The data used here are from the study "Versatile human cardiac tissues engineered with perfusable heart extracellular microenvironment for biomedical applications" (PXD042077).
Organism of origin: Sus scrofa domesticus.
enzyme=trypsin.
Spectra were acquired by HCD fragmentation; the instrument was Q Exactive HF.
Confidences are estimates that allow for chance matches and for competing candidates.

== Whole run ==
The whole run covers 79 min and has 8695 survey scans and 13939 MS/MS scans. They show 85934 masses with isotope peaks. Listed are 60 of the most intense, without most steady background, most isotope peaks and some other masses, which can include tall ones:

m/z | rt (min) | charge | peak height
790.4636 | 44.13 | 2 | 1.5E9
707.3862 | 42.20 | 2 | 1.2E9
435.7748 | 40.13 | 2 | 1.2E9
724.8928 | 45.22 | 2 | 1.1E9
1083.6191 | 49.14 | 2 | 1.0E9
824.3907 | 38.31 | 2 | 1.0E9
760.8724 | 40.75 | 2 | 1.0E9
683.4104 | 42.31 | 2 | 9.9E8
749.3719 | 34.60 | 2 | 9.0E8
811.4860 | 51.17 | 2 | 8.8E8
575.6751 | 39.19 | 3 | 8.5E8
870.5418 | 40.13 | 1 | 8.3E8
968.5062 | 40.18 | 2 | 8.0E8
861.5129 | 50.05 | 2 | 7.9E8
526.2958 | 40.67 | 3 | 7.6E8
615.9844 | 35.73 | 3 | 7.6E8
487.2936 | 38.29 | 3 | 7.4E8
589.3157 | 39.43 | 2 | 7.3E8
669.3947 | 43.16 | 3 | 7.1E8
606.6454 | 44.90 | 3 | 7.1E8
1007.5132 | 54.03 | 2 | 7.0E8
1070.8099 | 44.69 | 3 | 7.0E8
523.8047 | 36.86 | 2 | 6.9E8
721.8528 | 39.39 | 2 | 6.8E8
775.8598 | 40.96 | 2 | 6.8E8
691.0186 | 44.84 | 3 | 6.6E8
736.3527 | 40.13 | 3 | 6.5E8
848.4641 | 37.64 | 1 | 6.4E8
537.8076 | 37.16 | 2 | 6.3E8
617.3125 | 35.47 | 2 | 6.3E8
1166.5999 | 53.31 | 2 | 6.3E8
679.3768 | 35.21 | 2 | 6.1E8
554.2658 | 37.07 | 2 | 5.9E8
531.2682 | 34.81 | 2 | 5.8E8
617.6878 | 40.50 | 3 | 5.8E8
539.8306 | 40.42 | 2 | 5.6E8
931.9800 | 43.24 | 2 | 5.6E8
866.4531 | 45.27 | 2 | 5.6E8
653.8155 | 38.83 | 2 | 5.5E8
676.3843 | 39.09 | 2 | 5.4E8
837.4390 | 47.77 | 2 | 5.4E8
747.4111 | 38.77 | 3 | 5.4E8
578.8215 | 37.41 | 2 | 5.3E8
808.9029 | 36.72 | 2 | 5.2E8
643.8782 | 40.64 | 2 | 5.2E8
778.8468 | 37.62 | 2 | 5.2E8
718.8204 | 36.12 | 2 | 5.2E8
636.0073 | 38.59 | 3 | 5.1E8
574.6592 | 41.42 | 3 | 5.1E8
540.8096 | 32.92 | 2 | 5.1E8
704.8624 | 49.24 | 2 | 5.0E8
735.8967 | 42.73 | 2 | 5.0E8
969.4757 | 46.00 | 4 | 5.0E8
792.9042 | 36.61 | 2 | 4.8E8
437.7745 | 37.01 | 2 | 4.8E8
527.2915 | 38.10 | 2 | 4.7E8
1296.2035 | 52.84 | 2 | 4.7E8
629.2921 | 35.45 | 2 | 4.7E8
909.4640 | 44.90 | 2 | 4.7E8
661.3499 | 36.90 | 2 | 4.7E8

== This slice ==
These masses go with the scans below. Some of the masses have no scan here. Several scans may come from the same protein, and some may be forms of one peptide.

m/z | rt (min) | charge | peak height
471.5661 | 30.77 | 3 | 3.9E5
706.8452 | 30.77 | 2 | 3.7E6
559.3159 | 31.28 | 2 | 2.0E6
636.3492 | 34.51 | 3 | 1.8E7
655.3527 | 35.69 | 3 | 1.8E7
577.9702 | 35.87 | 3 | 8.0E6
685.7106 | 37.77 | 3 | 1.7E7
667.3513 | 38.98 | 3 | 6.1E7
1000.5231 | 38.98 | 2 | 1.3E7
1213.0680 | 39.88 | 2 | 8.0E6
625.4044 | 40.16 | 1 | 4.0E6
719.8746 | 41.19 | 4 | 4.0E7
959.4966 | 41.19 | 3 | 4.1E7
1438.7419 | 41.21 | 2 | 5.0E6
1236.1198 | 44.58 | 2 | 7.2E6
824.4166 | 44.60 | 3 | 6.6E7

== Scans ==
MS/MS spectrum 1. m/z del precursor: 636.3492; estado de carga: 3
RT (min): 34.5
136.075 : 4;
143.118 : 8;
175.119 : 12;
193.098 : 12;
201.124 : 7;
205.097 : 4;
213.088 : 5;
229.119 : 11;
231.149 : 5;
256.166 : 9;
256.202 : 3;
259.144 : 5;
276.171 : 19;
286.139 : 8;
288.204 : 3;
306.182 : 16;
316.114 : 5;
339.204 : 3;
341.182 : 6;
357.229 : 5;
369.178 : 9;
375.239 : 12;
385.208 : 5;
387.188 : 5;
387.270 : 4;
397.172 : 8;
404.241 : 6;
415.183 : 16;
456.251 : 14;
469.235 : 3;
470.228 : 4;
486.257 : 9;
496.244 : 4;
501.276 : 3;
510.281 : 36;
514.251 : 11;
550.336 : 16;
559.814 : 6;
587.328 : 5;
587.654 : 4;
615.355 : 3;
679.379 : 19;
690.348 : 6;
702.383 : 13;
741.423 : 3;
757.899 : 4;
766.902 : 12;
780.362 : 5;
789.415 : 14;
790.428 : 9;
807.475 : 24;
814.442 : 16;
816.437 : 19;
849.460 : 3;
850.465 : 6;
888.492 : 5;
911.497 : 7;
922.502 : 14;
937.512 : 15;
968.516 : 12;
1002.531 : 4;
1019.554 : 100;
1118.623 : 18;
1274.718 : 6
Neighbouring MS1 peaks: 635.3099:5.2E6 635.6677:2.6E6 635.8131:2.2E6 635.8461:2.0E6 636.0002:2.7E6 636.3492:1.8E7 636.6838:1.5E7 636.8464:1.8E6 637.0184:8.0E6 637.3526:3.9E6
Assigned peaks: {"136.075": "imm. Y", "175.119": "y1", "201.124": "int. VE-CO", "213.088": "int. PD", "229.119": "int. VE", "256.166": "int. GVV", "259.144": "b2-NH3", "276.171": "b2", "286.139": "int. EGV", "288.204": "y2", "316.114": "int. EEG", "341.182": "int. PDK", "357.229": "b3-H2O", "375.239": "b3", "385.208": "int. EGVV", "387.270": "y3", "404.241": "y6++", "415.183": "int. VEEG", "470.228": "int. PDKE", "486.257": "int. KVEE", "501.276": "y8-H2O++", "510.281": "y8++", "550.336": "y4", "559.814": "y9++", "587.328": "y15+++", "679.379": "y5", "690.348": "b6", "702.383": "y12++", "757.899": "y13-H2O++", "766.902": "y13++", "789.415": "b7", "807.475": "y6", "816.437": "y14++", "888.492": "b8", "922.502": "y7", "968.516": "b9-NH3", "1002.531": "y8-NH3", "1019.554": "y8", "1118.623": "y9", "1274.718": "y11"}
Candidate: FKVEEGVVPDKEYVLR [very strong, 99%]

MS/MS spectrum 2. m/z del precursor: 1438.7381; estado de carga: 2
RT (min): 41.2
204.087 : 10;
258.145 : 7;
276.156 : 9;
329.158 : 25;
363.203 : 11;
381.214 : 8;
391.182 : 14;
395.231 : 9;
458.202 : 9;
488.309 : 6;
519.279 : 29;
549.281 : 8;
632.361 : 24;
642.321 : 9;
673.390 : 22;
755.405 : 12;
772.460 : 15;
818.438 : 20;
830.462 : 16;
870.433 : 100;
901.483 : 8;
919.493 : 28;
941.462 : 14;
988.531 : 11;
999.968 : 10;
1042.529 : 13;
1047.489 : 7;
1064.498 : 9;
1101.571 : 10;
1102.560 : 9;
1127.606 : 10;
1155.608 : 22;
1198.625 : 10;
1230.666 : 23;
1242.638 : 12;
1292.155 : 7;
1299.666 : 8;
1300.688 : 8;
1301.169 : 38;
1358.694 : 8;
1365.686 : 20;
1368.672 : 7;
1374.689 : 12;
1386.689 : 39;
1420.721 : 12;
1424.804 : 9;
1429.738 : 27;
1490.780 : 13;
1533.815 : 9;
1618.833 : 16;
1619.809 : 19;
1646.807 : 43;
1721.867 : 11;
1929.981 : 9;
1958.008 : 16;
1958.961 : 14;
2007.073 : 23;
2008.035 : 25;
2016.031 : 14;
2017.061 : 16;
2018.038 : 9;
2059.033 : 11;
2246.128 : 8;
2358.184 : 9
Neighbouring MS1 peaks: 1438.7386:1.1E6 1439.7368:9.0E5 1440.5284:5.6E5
Assigned peaks: {"258.145": "y2-H2O", "276.156": "y2", "329.158": "b3", "391.182": "y3", "458.202": "b4", "519.279": "y4", "632.361": "y5", "642.321": "b6", "755.405": "b7", "818.438": "y6", "870.433": "b8", "901.483": "y7-H2O", "919.493": "y7", "941.462": "b9", "1042.529": "b10", "1127.606": "a11", "1155.608": "b11", "1230.666": "y10", "1242.638": "b12", "1292.155": "b24-H2O++", "1299.666": "b13", "1301.169": "b24++", "1358.694": "a14", "1365.686": "b25++", "1368.672": "b14-H2O", "1386.689": "b14", "1429.738": "precursor-H2O++", "1490.780": "y12", "1646.807": "b16", "1721.867": "y15", "1958.008": "b19", "2007.073": "y18", "2059.033": "b20", "2358.184": "b22"}
Candidate: RGDEIALDATISGSPYPTITWLKDEK [very strong, 99%]

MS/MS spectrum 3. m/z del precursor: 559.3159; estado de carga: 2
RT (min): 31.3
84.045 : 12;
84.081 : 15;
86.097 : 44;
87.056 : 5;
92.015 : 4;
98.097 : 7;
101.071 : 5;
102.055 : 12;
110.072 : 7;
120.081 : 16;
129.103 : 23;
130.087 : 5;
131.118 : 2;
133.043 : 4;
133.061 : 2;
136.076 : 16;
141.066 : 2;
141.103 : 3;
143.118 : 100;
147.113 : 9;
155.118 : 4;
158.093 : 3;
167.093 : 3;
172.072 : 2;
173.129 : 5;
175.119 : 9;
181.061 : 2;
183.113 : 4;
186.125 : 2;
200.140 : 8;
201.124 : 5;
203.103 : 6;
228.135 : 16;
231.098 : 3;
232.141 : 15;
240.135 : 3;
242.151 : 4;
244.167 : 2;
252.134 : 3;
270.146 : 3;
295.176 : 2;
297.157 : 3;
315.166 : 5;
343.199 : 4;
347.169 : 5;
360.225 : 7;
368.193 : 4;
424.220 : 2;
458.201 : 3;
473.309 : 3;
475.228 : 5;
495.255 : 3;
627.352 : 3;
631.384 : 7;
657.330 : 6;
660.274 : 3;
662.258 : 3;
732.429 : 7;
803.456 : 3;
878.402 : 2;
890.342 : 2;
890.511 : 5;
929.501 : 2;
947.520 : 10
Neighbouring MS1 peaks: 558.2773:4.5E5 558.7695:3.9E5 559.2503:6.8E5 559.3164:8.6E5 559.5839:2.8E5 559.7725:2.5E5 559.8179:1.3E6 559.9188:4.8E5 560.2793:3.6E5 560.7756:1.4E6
Assigned peaks: {"84.081": "imm. K-NH3", "86.097": "imm. L/I", "87.056": "imm. N", "129.103": "y1-H2O", "130.087": "y1-NH3", "143.118": "a1", "147.113": "y1", "173.129": "int. SI-CO", "183.113": "int. SI-H2O", "200.140": "a2", "201.124": "int. SI", "228.135": "b2", "297.157": "b3-H2O", "315.166": "b3", "343.199": "y3-NH3", "360.225": "y3", "368.193": "b4-H2O", "473.309": "y4", "631.384": "y6", "732.429": "y7", "803.456": "y8", "890.511": "y9", "929.501": "y10-H2O", "947.520": "y10"}
Candidate: [Carbamidomethyl]-LGSATASINVK [strong, 85%]

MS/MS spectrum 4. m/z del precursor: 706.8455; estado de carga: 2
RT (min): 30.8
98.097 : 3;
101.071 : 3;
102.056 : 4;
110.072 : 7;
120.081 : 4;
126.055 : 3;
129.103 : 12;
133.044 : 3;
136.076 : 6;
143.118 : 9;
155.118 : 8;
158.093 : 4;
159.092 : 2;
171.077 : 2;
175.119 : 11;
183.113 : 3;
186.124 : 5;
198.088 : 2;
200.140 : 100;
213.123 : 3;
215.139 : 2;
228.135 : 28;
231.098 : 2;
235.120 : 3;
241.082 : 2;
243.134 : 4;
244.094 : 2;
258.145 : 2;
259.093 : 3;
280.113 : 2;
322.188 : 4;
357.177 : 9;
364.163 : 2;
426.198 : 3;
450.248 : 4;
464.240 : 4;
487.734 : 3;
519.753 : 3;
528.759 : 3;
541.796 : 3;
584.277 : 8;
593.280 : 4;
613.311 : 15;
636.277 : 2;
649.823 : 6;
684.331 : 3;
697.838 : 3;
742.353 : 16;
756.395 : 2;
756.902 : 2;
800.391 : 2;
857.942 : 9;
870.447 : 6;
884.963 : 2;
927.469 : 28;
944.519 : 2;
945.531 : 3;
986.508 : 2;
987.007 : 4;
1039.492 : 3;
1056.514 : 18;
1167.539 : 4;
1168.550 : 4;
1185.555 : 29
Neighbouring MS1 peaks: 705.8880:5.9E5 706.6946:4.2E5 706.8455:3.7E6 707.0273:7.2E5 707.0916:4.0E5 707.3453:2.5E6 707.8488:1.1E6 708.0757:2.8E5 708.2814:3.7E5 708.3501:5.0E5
Assigned peaks: {"101.071": "imm. Q", "102.056": "imm. E", "120.081": "imm. F", "136.076": "imm. Y", "158.093": "y1-NH3", "175.119": "y1", "186.124": "int. GK", "200.140": "a2", "215.139": "int. LE-CO", "228.135": "b2", "231.098": "int. EE-CO", "241.082": "int. EE-H2O", "243.134": "int. LE", "258.145": "int. KE", "259.093": "int. EE", "322.188": "y2", "357.177": "b3", "450.248": "y3", "464.240": "y7++", "519.753": "y8-H2O++", "528.759": "y8++", "584.277": "y9-H2O++", "593.280": "y9++", "613.311": "y4", "649.823": "y10++", "697.838": "precursor-H2O++", "742.353": "y5", "870.447": "y6", "927.469": "y7", "1039.492": "y8-NH3", "1056.514": "y8", "1167.539": "y9-H2O", "1168.550": "y9-H2O isotope", "1185.555": "y9"}
Candidate: [Carbamidomethyl]-GLEEGKEYQFR [strong, 85%]

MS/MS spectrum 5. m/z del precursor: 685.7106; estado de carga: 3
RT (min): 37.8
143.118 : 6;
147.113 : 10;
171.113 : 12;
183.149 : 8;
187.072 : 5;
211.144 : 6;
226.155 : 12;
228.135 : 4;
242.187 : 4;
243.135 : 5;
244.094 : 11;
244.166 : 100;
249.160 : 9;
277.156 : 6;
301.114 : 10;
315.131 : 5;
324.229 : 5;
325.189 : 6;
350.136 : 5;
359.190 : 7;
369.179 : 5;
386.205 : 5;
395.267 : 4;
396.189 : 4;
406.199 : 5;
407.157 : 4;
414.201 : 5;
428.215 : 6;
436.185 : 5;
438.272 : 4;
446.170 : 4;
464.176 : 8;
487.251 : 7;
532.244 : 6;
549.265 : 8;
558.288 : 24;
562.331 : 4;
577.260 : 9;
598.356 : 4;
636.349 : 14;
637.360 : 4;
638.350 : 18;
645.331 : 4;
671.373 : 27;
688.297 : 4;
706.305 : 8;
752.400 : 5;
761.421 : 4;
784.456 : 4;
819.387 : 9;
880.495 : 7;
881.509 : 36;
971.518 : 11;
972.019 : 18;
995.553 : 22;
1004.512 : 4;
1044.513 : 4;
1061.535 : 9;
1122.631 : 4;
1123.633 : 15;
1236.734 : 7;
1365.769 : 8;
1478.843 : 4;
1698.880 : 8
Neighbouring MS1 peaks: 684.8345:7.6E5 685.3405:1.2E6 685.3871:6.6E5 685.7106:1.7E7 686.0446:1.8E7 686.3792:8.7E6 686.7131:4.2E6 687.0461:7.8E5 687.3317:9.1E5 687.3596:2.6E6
Assigned peaks: {"143.118": "a2", "147.113": "y1", "171.113": "b2", "183.149": "int. PI-CO", "187.072": "int. GE", "211.144": "int. PI", "226.155": "y2-H2O", "228.135": "b3", "242.187": "int. LK", "243.135": "int. IE", "244.094": "int. QD", "244.166": "y2", "249.160": "int. YI-CO", "277.156": "int. YI", "301.114": "int. GGGE", "315.131": "int. AQD", "324.229": "int. PII", "325.189": "int. NPI", "350.136": "int. GEY", "359.190": "y3", "386.205": "a5", "395.267": "int. PIIA", "396.189": "b5-H2O", "406.199": "int. EYI", "407.157": "int. GGEY", "414.201": "b5", "428.215": "int. IAQD", "438.272": "int. NPII", "487.251": "y4", "549.265": "a6", "558.288": "y5", "562.331": "y10++", "577.260": "b6", "638.350": "int. PIIAQD", "671.373": "y6", "784.456": "y7", "819.387": "b8", "881.509": "y8", "971.518": "y18++", "972.019": "y18++ isotope", "995.553": "y9", "1236.734": "y11", "1365.769": "y12", "1478.843": "y13"}
Candidate: IGGGEYIELKNPIIAQDPK [very strong, 99%]

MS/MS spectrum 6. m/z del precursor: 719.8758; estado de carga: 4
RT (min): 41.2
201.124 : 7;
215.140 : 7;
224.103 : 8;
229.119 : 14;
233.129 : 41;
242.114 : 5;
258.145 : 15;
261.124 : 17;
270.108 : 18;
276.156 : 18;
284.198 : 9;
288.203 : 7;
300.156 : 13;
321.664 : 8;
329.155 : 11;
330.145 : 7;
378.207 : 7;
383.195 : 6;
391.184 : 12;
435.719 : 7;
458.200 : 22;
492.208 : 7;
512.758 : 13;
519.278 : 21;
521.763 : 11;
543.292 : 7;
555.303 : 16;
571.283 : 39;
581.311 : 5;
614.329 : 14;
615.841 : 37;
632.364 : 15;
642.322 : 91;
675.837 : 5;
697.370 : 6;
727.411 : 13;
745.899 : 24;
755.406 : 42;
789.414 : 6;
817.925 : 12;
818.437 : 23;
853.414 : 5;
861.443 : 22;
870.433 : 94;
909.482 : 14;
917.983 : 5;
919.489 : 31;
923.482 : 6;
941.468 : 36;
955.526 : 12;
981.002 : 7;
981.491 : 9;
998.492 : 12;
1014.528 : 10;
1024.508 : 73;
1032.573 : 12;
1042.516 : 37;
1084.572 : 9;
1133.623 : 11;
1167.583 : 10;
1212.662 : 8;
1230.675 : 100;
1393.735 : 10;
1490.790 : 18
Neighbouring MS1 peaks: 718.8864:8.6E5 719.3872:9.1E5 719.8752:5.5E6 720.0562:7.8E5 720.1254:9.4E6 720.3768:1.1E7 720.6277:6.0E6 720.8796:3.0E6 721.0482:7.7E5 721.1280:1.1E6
The same neutral mass as scan 2, in a different charge state and at about the same time. Shared peaks include that scan's y2, y3, y4, y5, y6, y7, y10 and y12.
Assigned peaks: {"201.124": "int. IS", "215.140": "int. TI", "224.103": "int. GSP-H2O", "229.119": "int. LD", "233.129": "int. PY-CO", "242.114": "int. GSP", "258.145": "y2-H2O", "261.124": "int. PY", "276.156": "y2", "300.156": "int. ALD", "321.664": "b6++", "329.155": "b3", "378.207": "b7++", "391.184": "y3", "435.719": "b8++", "458.200": "b4", "512.758": "b10-H2O++", "519.278": "y4", "521.763": "b10++", "543.292": "a5", "571.283": "b5", "614.329": "a6", "615.841": "y10++", "632.364": "y5", "642.322": "b6", "697.370": "y11++", "727.411": "a7", "745.899": "y12++", "755.406": "b7", "789.414": "y13++", "817.925": "y14++", "818.437": "y6", "853.414": "b8-NH3", "861.443": "y15++", "870.433": "b8", "917.983": "y16++", "919.489": "y7", "941.468": "b9", "1014.528": "a10", "1024.508": "b10-H2O", "1032.573": "y8", "1042.516": "b10", "1133.623": "y9", "1212.662": "y10-H2O", "1230.675": "y10", "1393.735": "y11", "1490.790": "y12"}
Candidate: RGDEIALDATISGSPYPTITWLKDEK [very strong, 99%]

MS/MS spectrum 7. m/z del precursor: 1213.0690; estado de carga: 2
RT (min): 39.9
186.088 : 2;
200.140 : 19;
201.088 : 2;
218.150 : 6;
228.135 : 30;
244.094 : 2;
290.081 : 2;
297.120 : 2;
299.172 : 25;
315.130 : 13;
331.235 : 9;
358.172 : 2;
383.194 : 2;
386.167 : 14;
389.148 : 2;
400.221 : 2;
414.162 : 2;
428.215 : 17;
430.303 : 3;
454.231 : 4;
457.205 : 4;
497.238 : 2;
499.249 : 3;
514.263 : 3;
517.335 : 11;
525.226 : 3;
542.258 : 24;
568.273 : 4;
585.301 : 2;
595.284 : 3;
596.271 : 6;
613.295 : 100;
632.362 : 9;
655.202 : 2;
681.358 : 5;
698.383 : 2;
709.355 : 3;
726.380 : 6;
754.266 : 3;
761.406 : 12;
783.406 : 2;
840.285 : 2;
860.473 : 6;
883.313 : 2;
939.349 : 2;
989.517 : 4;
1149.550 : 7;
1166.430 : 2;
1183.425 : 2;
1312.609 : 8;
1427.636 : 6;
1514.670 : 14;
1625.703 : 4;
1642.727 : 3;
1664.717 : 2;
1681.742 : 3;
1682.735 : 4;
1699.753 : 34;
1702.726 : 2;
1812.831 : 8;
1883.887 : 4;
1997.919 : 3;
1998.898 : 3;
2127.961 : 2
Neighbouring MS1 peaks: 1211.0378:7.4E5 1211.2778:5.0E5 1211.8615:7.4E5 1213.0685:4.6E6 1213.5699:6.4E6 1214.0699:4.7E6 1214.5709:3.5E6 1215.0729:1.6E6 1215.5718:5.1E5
Assigned peaks: {"186.088": "int. NA", "200.140": "a2", "201.088": "int. AE", "218.150": "y2", "228.135": "b2", "244.094": "int. EN", "290.081": "int. C[Carbamidomethyl]E", "297.120": "int. AEN-H2O", "299.172": "b3", "315.130": "int. AEN", "331.235": "y3", "386.167": "int. AAEN", "389.148": "int. C[Carbamidomethyl]EV", "400.221": "a4", "428.215": "b4", "430.303": "y4", "514.263": "a5", "517.335": "y5", "525.226": "b5-NH3", "542.258": "b5", "585.301": "a6", "595.284": "b6-H2O", "596.271": "b6-NH3", "613.295": "b6", "632.362": "y6", "698.383": "a7", "709.355": "b7-NH3", "726.380": "b7", "761.406": "y7", "783.406": "b8", "860.473": "y8", "989.517": "y9", "1149.550": "y10", "1312.609": "y11", "1427.636": "y12", "1514.670": "y13", "1625.703": "y14-NH3", "1642.727": "y14", "1664.717": "b15", "1681.742": "y15-H2O", "1682.735": "y15-NH3", "1699.753": "y15", "1812.831": "y16", "1883.887": "y17", "1997.919": "y18"}
Candidate: [Carbamidomethyl]-VAAENAIGQSDYC[Carbamidomethyl]EVEDSVLAK [moderate, 65%]

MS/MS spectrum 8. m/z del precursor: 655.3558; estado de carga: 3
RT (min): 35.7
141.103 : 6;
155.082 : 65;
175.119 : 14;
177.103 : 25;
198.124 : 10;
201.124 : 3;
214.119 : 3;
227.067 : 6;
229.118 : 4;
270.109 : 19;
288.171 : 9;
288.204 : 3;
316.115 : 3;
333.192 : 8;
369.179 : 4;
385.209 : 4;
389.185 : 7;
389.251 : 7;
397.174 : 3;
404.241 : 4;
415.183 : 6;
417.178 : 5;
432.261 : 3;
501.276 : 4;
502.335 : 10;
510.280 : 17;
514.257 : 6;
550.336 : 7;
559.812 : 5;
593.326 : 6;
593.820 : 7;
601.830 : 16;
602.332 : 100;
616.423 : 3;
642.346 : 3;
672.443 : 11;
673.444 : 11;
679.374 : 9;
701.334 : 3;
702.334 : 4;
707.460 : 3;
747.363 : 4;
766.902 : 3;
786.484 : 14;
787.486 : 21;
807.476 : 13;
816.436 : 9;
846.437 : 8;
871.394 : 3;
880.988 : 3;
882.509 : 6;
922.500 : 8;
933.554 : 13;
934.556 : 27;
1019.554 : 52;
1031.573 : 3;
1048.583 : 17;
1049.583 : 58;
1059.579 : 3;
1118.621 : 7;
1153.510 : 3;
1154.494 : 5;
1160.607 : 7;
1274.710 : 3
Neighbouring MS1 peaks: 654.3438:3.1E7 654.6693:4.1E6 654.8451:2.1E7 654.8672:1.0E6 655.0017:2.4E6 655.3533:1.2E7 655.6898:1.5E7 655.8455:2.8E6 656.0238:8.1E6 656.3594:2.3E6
Relative to scan 1, the neutral mass is about 57.02 Da heavier. Recurring here: scan 1's y7, y8, y8++, y9, y9++, y11, y13++ and y14++. Moved by the same mass: scan 1's b2 to 333.192, b3 to 432.261, b6 to 747.363, b7 to 846.437.
Assigned peaks: {"175.119": "y1", "177.103": "a1", "288.204": "y2", "316.115": "int. EEG", "333.192": "b2", "385.209": "int. EGVV", "404.241": "y6++", "415.183": "int. VEEG", "432.261": "b3", "501.276": "y8-H2O++", "510.280": "y8++", "550.336": "y4", "559.812": "y9++", "679.374": "y5", "747.363": "b6", "766.902": "y13++", "807.476": "y6", "816.436": "y14++", "846.437": "b7", "922.500": "y7", "1019.554": "y8", "1118.621": "y9", "1274.710": "y11"}
Candidate: [Carbamidomethyl]-FKVEEGVVPDKEYVLR [moderate, 70%]

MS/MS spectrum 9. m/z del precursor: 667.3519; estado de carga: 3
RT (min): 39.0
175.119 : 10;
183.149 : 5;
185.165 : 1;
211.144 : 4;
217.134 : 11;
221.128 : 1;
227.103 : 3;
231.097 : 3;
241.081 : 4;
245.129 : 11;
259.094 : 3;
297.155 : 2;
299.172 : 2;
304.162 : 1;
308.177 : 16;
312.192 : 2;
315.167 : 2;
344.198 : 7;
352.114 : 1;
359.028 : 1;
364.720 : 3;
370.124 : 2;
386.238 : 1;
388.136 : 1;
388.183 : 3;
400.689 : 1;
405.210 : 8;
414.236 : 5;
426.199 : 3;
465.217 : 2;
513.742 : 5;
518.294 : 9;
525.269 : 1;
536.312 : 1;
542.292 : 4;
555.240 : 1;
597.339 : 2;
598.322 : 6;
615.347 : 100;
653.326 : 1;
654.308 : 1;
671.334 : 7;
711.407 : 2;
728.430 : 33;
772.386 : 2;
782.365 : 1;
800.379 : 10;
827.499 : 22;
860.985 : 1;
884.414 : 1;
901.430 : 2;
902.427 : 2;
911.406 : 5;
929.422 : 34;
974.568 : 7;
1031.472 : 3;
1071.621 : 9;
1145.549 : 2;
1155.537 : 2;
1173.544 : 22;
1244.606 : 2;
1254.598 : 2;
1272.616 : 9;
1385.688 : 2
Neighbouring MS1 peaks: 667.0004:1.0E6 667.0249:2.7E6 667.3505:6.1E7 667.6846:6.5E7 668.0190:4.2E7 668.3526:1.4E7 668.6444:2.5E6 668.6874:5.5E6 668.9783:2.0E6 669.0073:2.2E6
Assigned peaks: {"175.119": "y1", "183.149": "int. LP-CO", "211.144": "int. LP", "217.134": "int. PF-CO", "227.103": "int. EP", "231.097": "int. TE", "241.081": "int. EE-H2O", "245.129": "int. PF", "259.094": "int. EE", "297.155": "b3-H2O", "299.172": "y5-H2O++", "304.162": "y2", "308.177": "y5++", "312.192": "int. PLT", "315.167": "b3", "344.198": "int. PFV", "364.720": "y6++", "370.124": "int. EEE-H2O", "386.238": "a4", "388.136": "int. EEE", "388.183": "y3-NH3", "400.689": "b7++", "405.210": "y3", "414.236": "b4", "465.217": "b8++", "513.742": "b9++", "518.294": "y4", "525.269": "b5-NH3", "536.312": "y9++", "542.292": "b5", "597.339": "y5-H2O", "598.322": "y5-NH3", "615.347": "y5", "653.326": "b6-H2O", "654.308": "b6-NH3", "671.334": "b6", "711.407": "y6-NH3", "728.430": "y6", "772.386": "a7", "782.365": "b7-H2O", "800.379": "b7", "827.499": "y7", "901.430": "a8", "911.406": "b8-H2O", "929.422": "b8", "974.568": "y8", "1071.621": "y9", "1145.549": "a10", "1155.537": "b10-H2O", "1173.544": "b10", "1254.598": "b11-H2O", "1272.616": "b11", "1385.688": "b12"}
Candidate: KGEVQEEEPFVLPLTER [very strong, 99%]

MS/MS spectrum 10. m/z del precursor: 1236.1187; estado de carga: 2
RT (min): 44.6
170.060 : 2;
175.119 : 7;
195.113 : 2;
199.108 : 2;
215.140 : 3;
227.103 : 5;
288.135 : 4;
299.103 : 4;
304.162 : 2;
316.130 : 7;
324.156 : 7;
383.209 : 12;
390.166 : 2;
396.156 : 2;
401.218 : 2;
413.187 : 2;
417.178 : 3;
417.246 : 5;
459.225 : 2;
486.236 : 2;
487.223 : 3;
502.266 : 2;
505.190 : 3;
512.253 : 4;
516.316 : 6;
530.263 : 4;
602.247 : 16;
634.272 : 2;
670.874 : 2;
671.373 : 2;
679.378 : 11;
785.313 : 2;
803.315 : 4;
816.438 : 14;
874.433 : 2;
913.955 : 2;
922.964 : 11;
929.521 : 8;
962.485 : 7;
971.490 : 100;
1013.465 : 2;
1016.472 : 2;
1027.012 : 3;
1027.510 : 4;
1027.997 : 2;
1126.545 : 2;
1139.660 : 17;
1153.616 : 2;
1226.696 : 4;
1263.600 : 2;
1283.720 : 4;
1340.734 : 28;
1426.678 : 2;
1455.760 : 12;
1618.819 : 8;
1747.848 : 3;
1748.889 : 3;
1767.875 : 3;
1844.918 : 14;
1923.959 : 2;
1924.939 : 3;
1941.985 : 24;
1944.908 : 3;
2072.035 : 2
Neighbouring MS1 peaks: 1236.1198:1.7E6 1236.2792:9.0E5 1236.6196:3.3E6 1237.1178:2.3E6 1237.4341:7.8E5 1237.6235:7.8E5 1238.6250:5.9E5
Assigned peaks: {"175.119": "y1", "195.113": "int. PP", "199.108": "int. EP-CO", "215.140": "b2", "227.103": "int. EP", "288.135": "int. TW", "304.162": "y2", "316.130": "int. WE", "324.156": "int. EPP", "383.209": "b3-H2O", "390.166": "int. PEY", "401.218": "b3", "417.178": "int. TWE", "417.246": "y3", "487.223": "int. PPEY", "502.266": "a4", "505.190": "int. PEYD", "512.253": "b4-H2O", "516.316": "y4", "530.263": "b4", "602.247": "int. PPEYD", "670.874": "y12++", "671.373": "y12++ isotope", "679.378": "y5", "816.438": "y6", "874.433": "y15++", "913.955": "y16-H2O++", "922.964": "y16++", "929.521": "y7", "962.485": "y17-H2O++", "971.490": "y17++", "1016.472": "b8", "1027.012": "y18-H2O++", "1027.510": "y18-H2O++ isotope", "1027.997": "b18++", "1139.660": "y9", "1226.696": "y10", "1283.720": "y11", "1340.734": "y12", "1455.760": "y13", "1618.819": "y14", "1844.918": "y16", "1923.959": "y17-H2O", "1924.939": "y17-NH3", "1941.985": "y17"}
Candidate: LTWEPPEYDGGSPILHYVLER [very strong, 99%]

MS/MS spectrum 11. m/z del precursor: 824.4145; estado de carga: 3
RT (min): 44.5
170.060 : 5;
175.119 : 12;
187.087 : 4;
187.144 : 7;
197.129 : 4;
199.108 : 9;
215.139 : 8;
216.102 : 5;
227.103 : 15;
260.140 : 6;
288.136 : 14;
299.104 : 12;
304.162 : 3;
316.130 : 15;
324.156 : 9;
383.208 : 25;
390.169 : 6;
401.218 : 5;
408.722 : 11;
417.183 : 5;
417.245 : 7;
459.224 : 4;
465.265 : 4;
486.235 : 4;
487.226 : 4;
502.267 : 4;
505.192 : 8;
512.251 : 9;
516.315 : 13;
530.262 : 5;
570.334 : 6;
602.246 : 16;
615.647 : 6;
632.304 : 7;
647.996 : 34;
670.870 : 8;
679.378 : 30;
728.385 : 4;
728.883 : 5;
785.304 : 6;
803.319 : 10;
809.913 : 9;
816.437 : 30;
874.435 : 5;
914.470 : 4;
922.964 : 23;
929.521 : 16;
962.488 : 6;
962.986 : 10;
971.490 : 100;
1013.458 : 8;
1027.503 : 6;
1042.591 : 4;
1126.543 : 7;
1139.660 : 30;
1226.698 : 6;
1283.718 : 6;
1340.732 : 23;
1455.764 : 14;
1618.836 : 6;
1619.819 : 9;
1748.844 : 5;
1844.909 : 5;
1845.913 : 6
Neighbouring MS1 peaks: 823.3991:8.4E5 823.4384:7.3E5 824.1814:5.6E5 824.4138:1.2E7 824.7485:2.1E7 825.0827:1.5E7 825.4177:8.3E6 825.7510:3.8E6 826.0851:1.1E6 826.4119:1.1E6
The same neutral mass as scan 10, in a different charge state and at about the same time. Recurring here: that scan's y12, y12++, y13, y14, y15++, y16, y16++ and y17++.
Assigned peaks: {"175.119": "y1", "187.144": "a2", "197.129": "b2-H2O", "199.108": "int. EP-CO", "215.139": "b2", "227.103": "int. EP", "260.140": "int. TW-CO", "288.136": "int. TW", "304.162": "y2", "316.130": "int. WE", "324.156": "int. EPP", "383.208": "b3-H2O", "390.169": "int. PEY", "401.218": "b3", "408.722": "y6++", "417.245": "y3", "465.265": "y7++", "502.267": "a4", "505.192": "int. PEYD", "512.251": "b4-H2O", "516.315": "y4", "530.262": "b4", "570.334": "y9++", "602.246": "int. PPEYD", "670.870": "y12++", "679.378": "y5", "728.385": "y13++", "728.883": "y13++ isotope", "809.913": "y14++", "816.437": "y6", "874.435": "y15++", "922.964": "y16++", "929.521": "y7", "962.488": "y17-H2O++", "962.986": "y17-H2O++ isotope", "971.490": "y17++", "1027.503": "y18-NH3++", "1139.660": "y9", "1226.698": "y10", "1283.718": "y11", "1340.732": "y12", "1455.764": "y13", "1618.836": "y14", "1844.909": "y16", "1845.913": "y16 isotope"}
Candidate: LTWEPPEYDGGSPILHYVLER [very strong, 99%]

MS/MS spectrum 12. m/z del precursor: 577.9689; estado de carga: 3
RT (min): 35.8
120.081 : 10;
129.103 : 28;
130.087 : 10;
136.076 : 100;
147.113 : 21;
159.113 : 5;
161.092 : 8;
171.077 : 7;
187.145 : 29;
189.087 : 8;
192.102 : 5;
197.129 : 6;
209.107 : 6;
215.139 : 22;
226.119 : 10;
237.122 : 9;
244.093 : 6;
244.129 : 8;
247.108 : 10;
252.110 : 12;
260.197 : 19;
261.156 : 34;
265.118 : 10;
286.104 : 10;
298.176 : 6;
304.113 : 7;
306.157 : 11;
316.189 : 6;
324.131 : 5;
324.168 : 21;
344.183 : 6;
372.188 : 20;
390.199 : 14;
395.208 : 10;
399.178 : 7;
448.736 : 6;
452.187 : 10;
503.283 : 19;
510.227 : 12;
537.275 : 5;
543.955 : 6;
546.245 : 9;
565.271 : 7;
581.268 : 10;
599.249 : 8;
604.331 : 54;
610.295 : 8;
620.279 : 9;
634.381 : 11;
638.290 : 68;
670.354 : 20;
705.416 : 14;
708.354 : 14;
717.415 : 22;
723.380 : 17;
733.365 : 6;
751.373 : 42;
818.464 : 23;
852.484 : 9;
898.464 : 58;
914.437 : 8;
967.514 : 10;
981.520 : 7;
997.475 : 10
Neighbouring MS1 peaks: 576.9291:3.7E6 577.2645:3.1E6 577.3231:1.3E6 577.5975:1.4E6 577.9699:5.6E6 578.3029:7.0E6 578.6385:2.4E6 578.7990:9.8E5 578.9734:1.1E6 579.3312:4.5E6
Assigned peaks: {"129.103": "y1-H2O", "130.087": "y1-NH3", "136.076": "imm. Y", "147.113": "y1", "159.113": "a2", "187.145": "int. TI-CO", "197.129": "int. TI-H2O", "215.139": "int. TI", "237.122": "int. YT-CO", "244.093": "int. EN", "244.129": "y2-NH3", "247.108": "int. YT-H2O", "261.156": "y2", "265.118": "int. YT", "298.176": "int. TIT-H2O", "306.157": "b3-H2O", "316.189": "int. TIT", "324.131": "int. HAD", "324.168": "b3", "344.183": "int. TLE", "372.188": "y3-H2O", "390.199": "y3", "395.208": "b4", "503.283": "y4", "510.227": "b5", "581.268": "b6", "604.331": "y5", "610.295": "a7", "620.279": "b7-H2O", "638.290": "b7", "717.415": "y6", "723.380": "a8", "733.365": "b8-H2O", "751.373": "b8", "818.464": "y7", "914.437": "b9", "981.520": "y8", "997.475": "b10-H2O"}
Candidate: SVHADAGIYTITLENK [very strong, 99%]
Likely also present: STDFATSLSVK, charge 2, m/z 578.30; its peaks: b2 189.087, b3 304.113, y6 634.381, y7 705.416, y8 852.484, y9 967.514

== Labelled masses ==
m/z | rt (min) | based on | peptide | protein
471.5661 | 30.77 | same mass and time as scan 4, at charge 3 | [Carbamidomethyl]-GLEEGKEYQFR | Titin (A0A8D0P1X1)
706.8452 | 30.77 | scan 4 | [Carbamidomethyl]-GLEEGKEYQFR | Titin (A0A8D0P1X1)
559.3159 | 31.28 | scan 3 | [Carbamidomethyl]-LGSATASINVK | Titin (A0A8D0P1X1)
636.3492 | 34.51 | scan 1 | FKVEEGVVPDKEYVLR | Titin (A0A8D0P1X1)
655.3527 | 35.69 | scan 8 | [Carbamidomethyl]-FKVEEGVVPDKEYVLR (uncertain) | Titin (A0A8D0P1X1), if the peptide is right
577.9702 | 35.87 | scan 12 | SVHADAGIYTITLENK | Titin (A0A8D0P1X1)
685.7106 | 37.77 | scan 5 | IGGGEYIELKNPIIAQDPK | Titin (A0A8D0P1X1)
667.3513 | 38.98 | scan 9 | KGEVQEEEPFVLPLTER | Titin (A0A8D0P1X1)
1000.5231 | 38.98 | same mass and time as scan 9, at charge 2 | KGEVQEEEPFVLPLTER | Titin (A0A8D0P1X1)
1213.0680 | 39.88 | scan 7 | [Carbamidomethyl]-VAAENAIGQSDYC[Carbamidomethyl]EVEDSVLAK (uncertain) | Titin (A0A8D0P1X1), if the peptide is right
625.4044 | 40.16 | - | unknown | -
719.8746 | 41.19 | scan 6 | RGDEIALDATISGSPYPTITWLKDEK | Titin (A0A8D0P1X1)
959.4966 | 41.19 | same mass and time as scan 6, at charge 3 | RGDEIALDATISGSPYPTITWLKDEK | Titin (A0A8D0P1X1)
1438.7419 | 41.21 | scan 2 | RGDEIALDATISGSPYPTITWLKDEK | Titin (A0A8D0P1X1)
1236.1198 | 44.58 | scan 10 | LTWEPPEYDGGSPILHYVLER | Titin (A0A8D0P1X1)
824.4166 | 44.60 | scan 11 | LTWEPPEYDGGSPILHYVLER | Titin (A0A8D0P1X1)

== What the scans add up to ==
- Scans 1, 2, 3, 4, 5, 6, 9, 10, 11 and 12: 8 peptides of Titin (A0A8D0P1X1). These scans cover residues 7952-7967, 8057-8083, 8106-8126, 8167-8185, 8251-8261, 8301-8326 and 8345-8361 of its 27034 residues. Scans 7 and 8 may belong here too.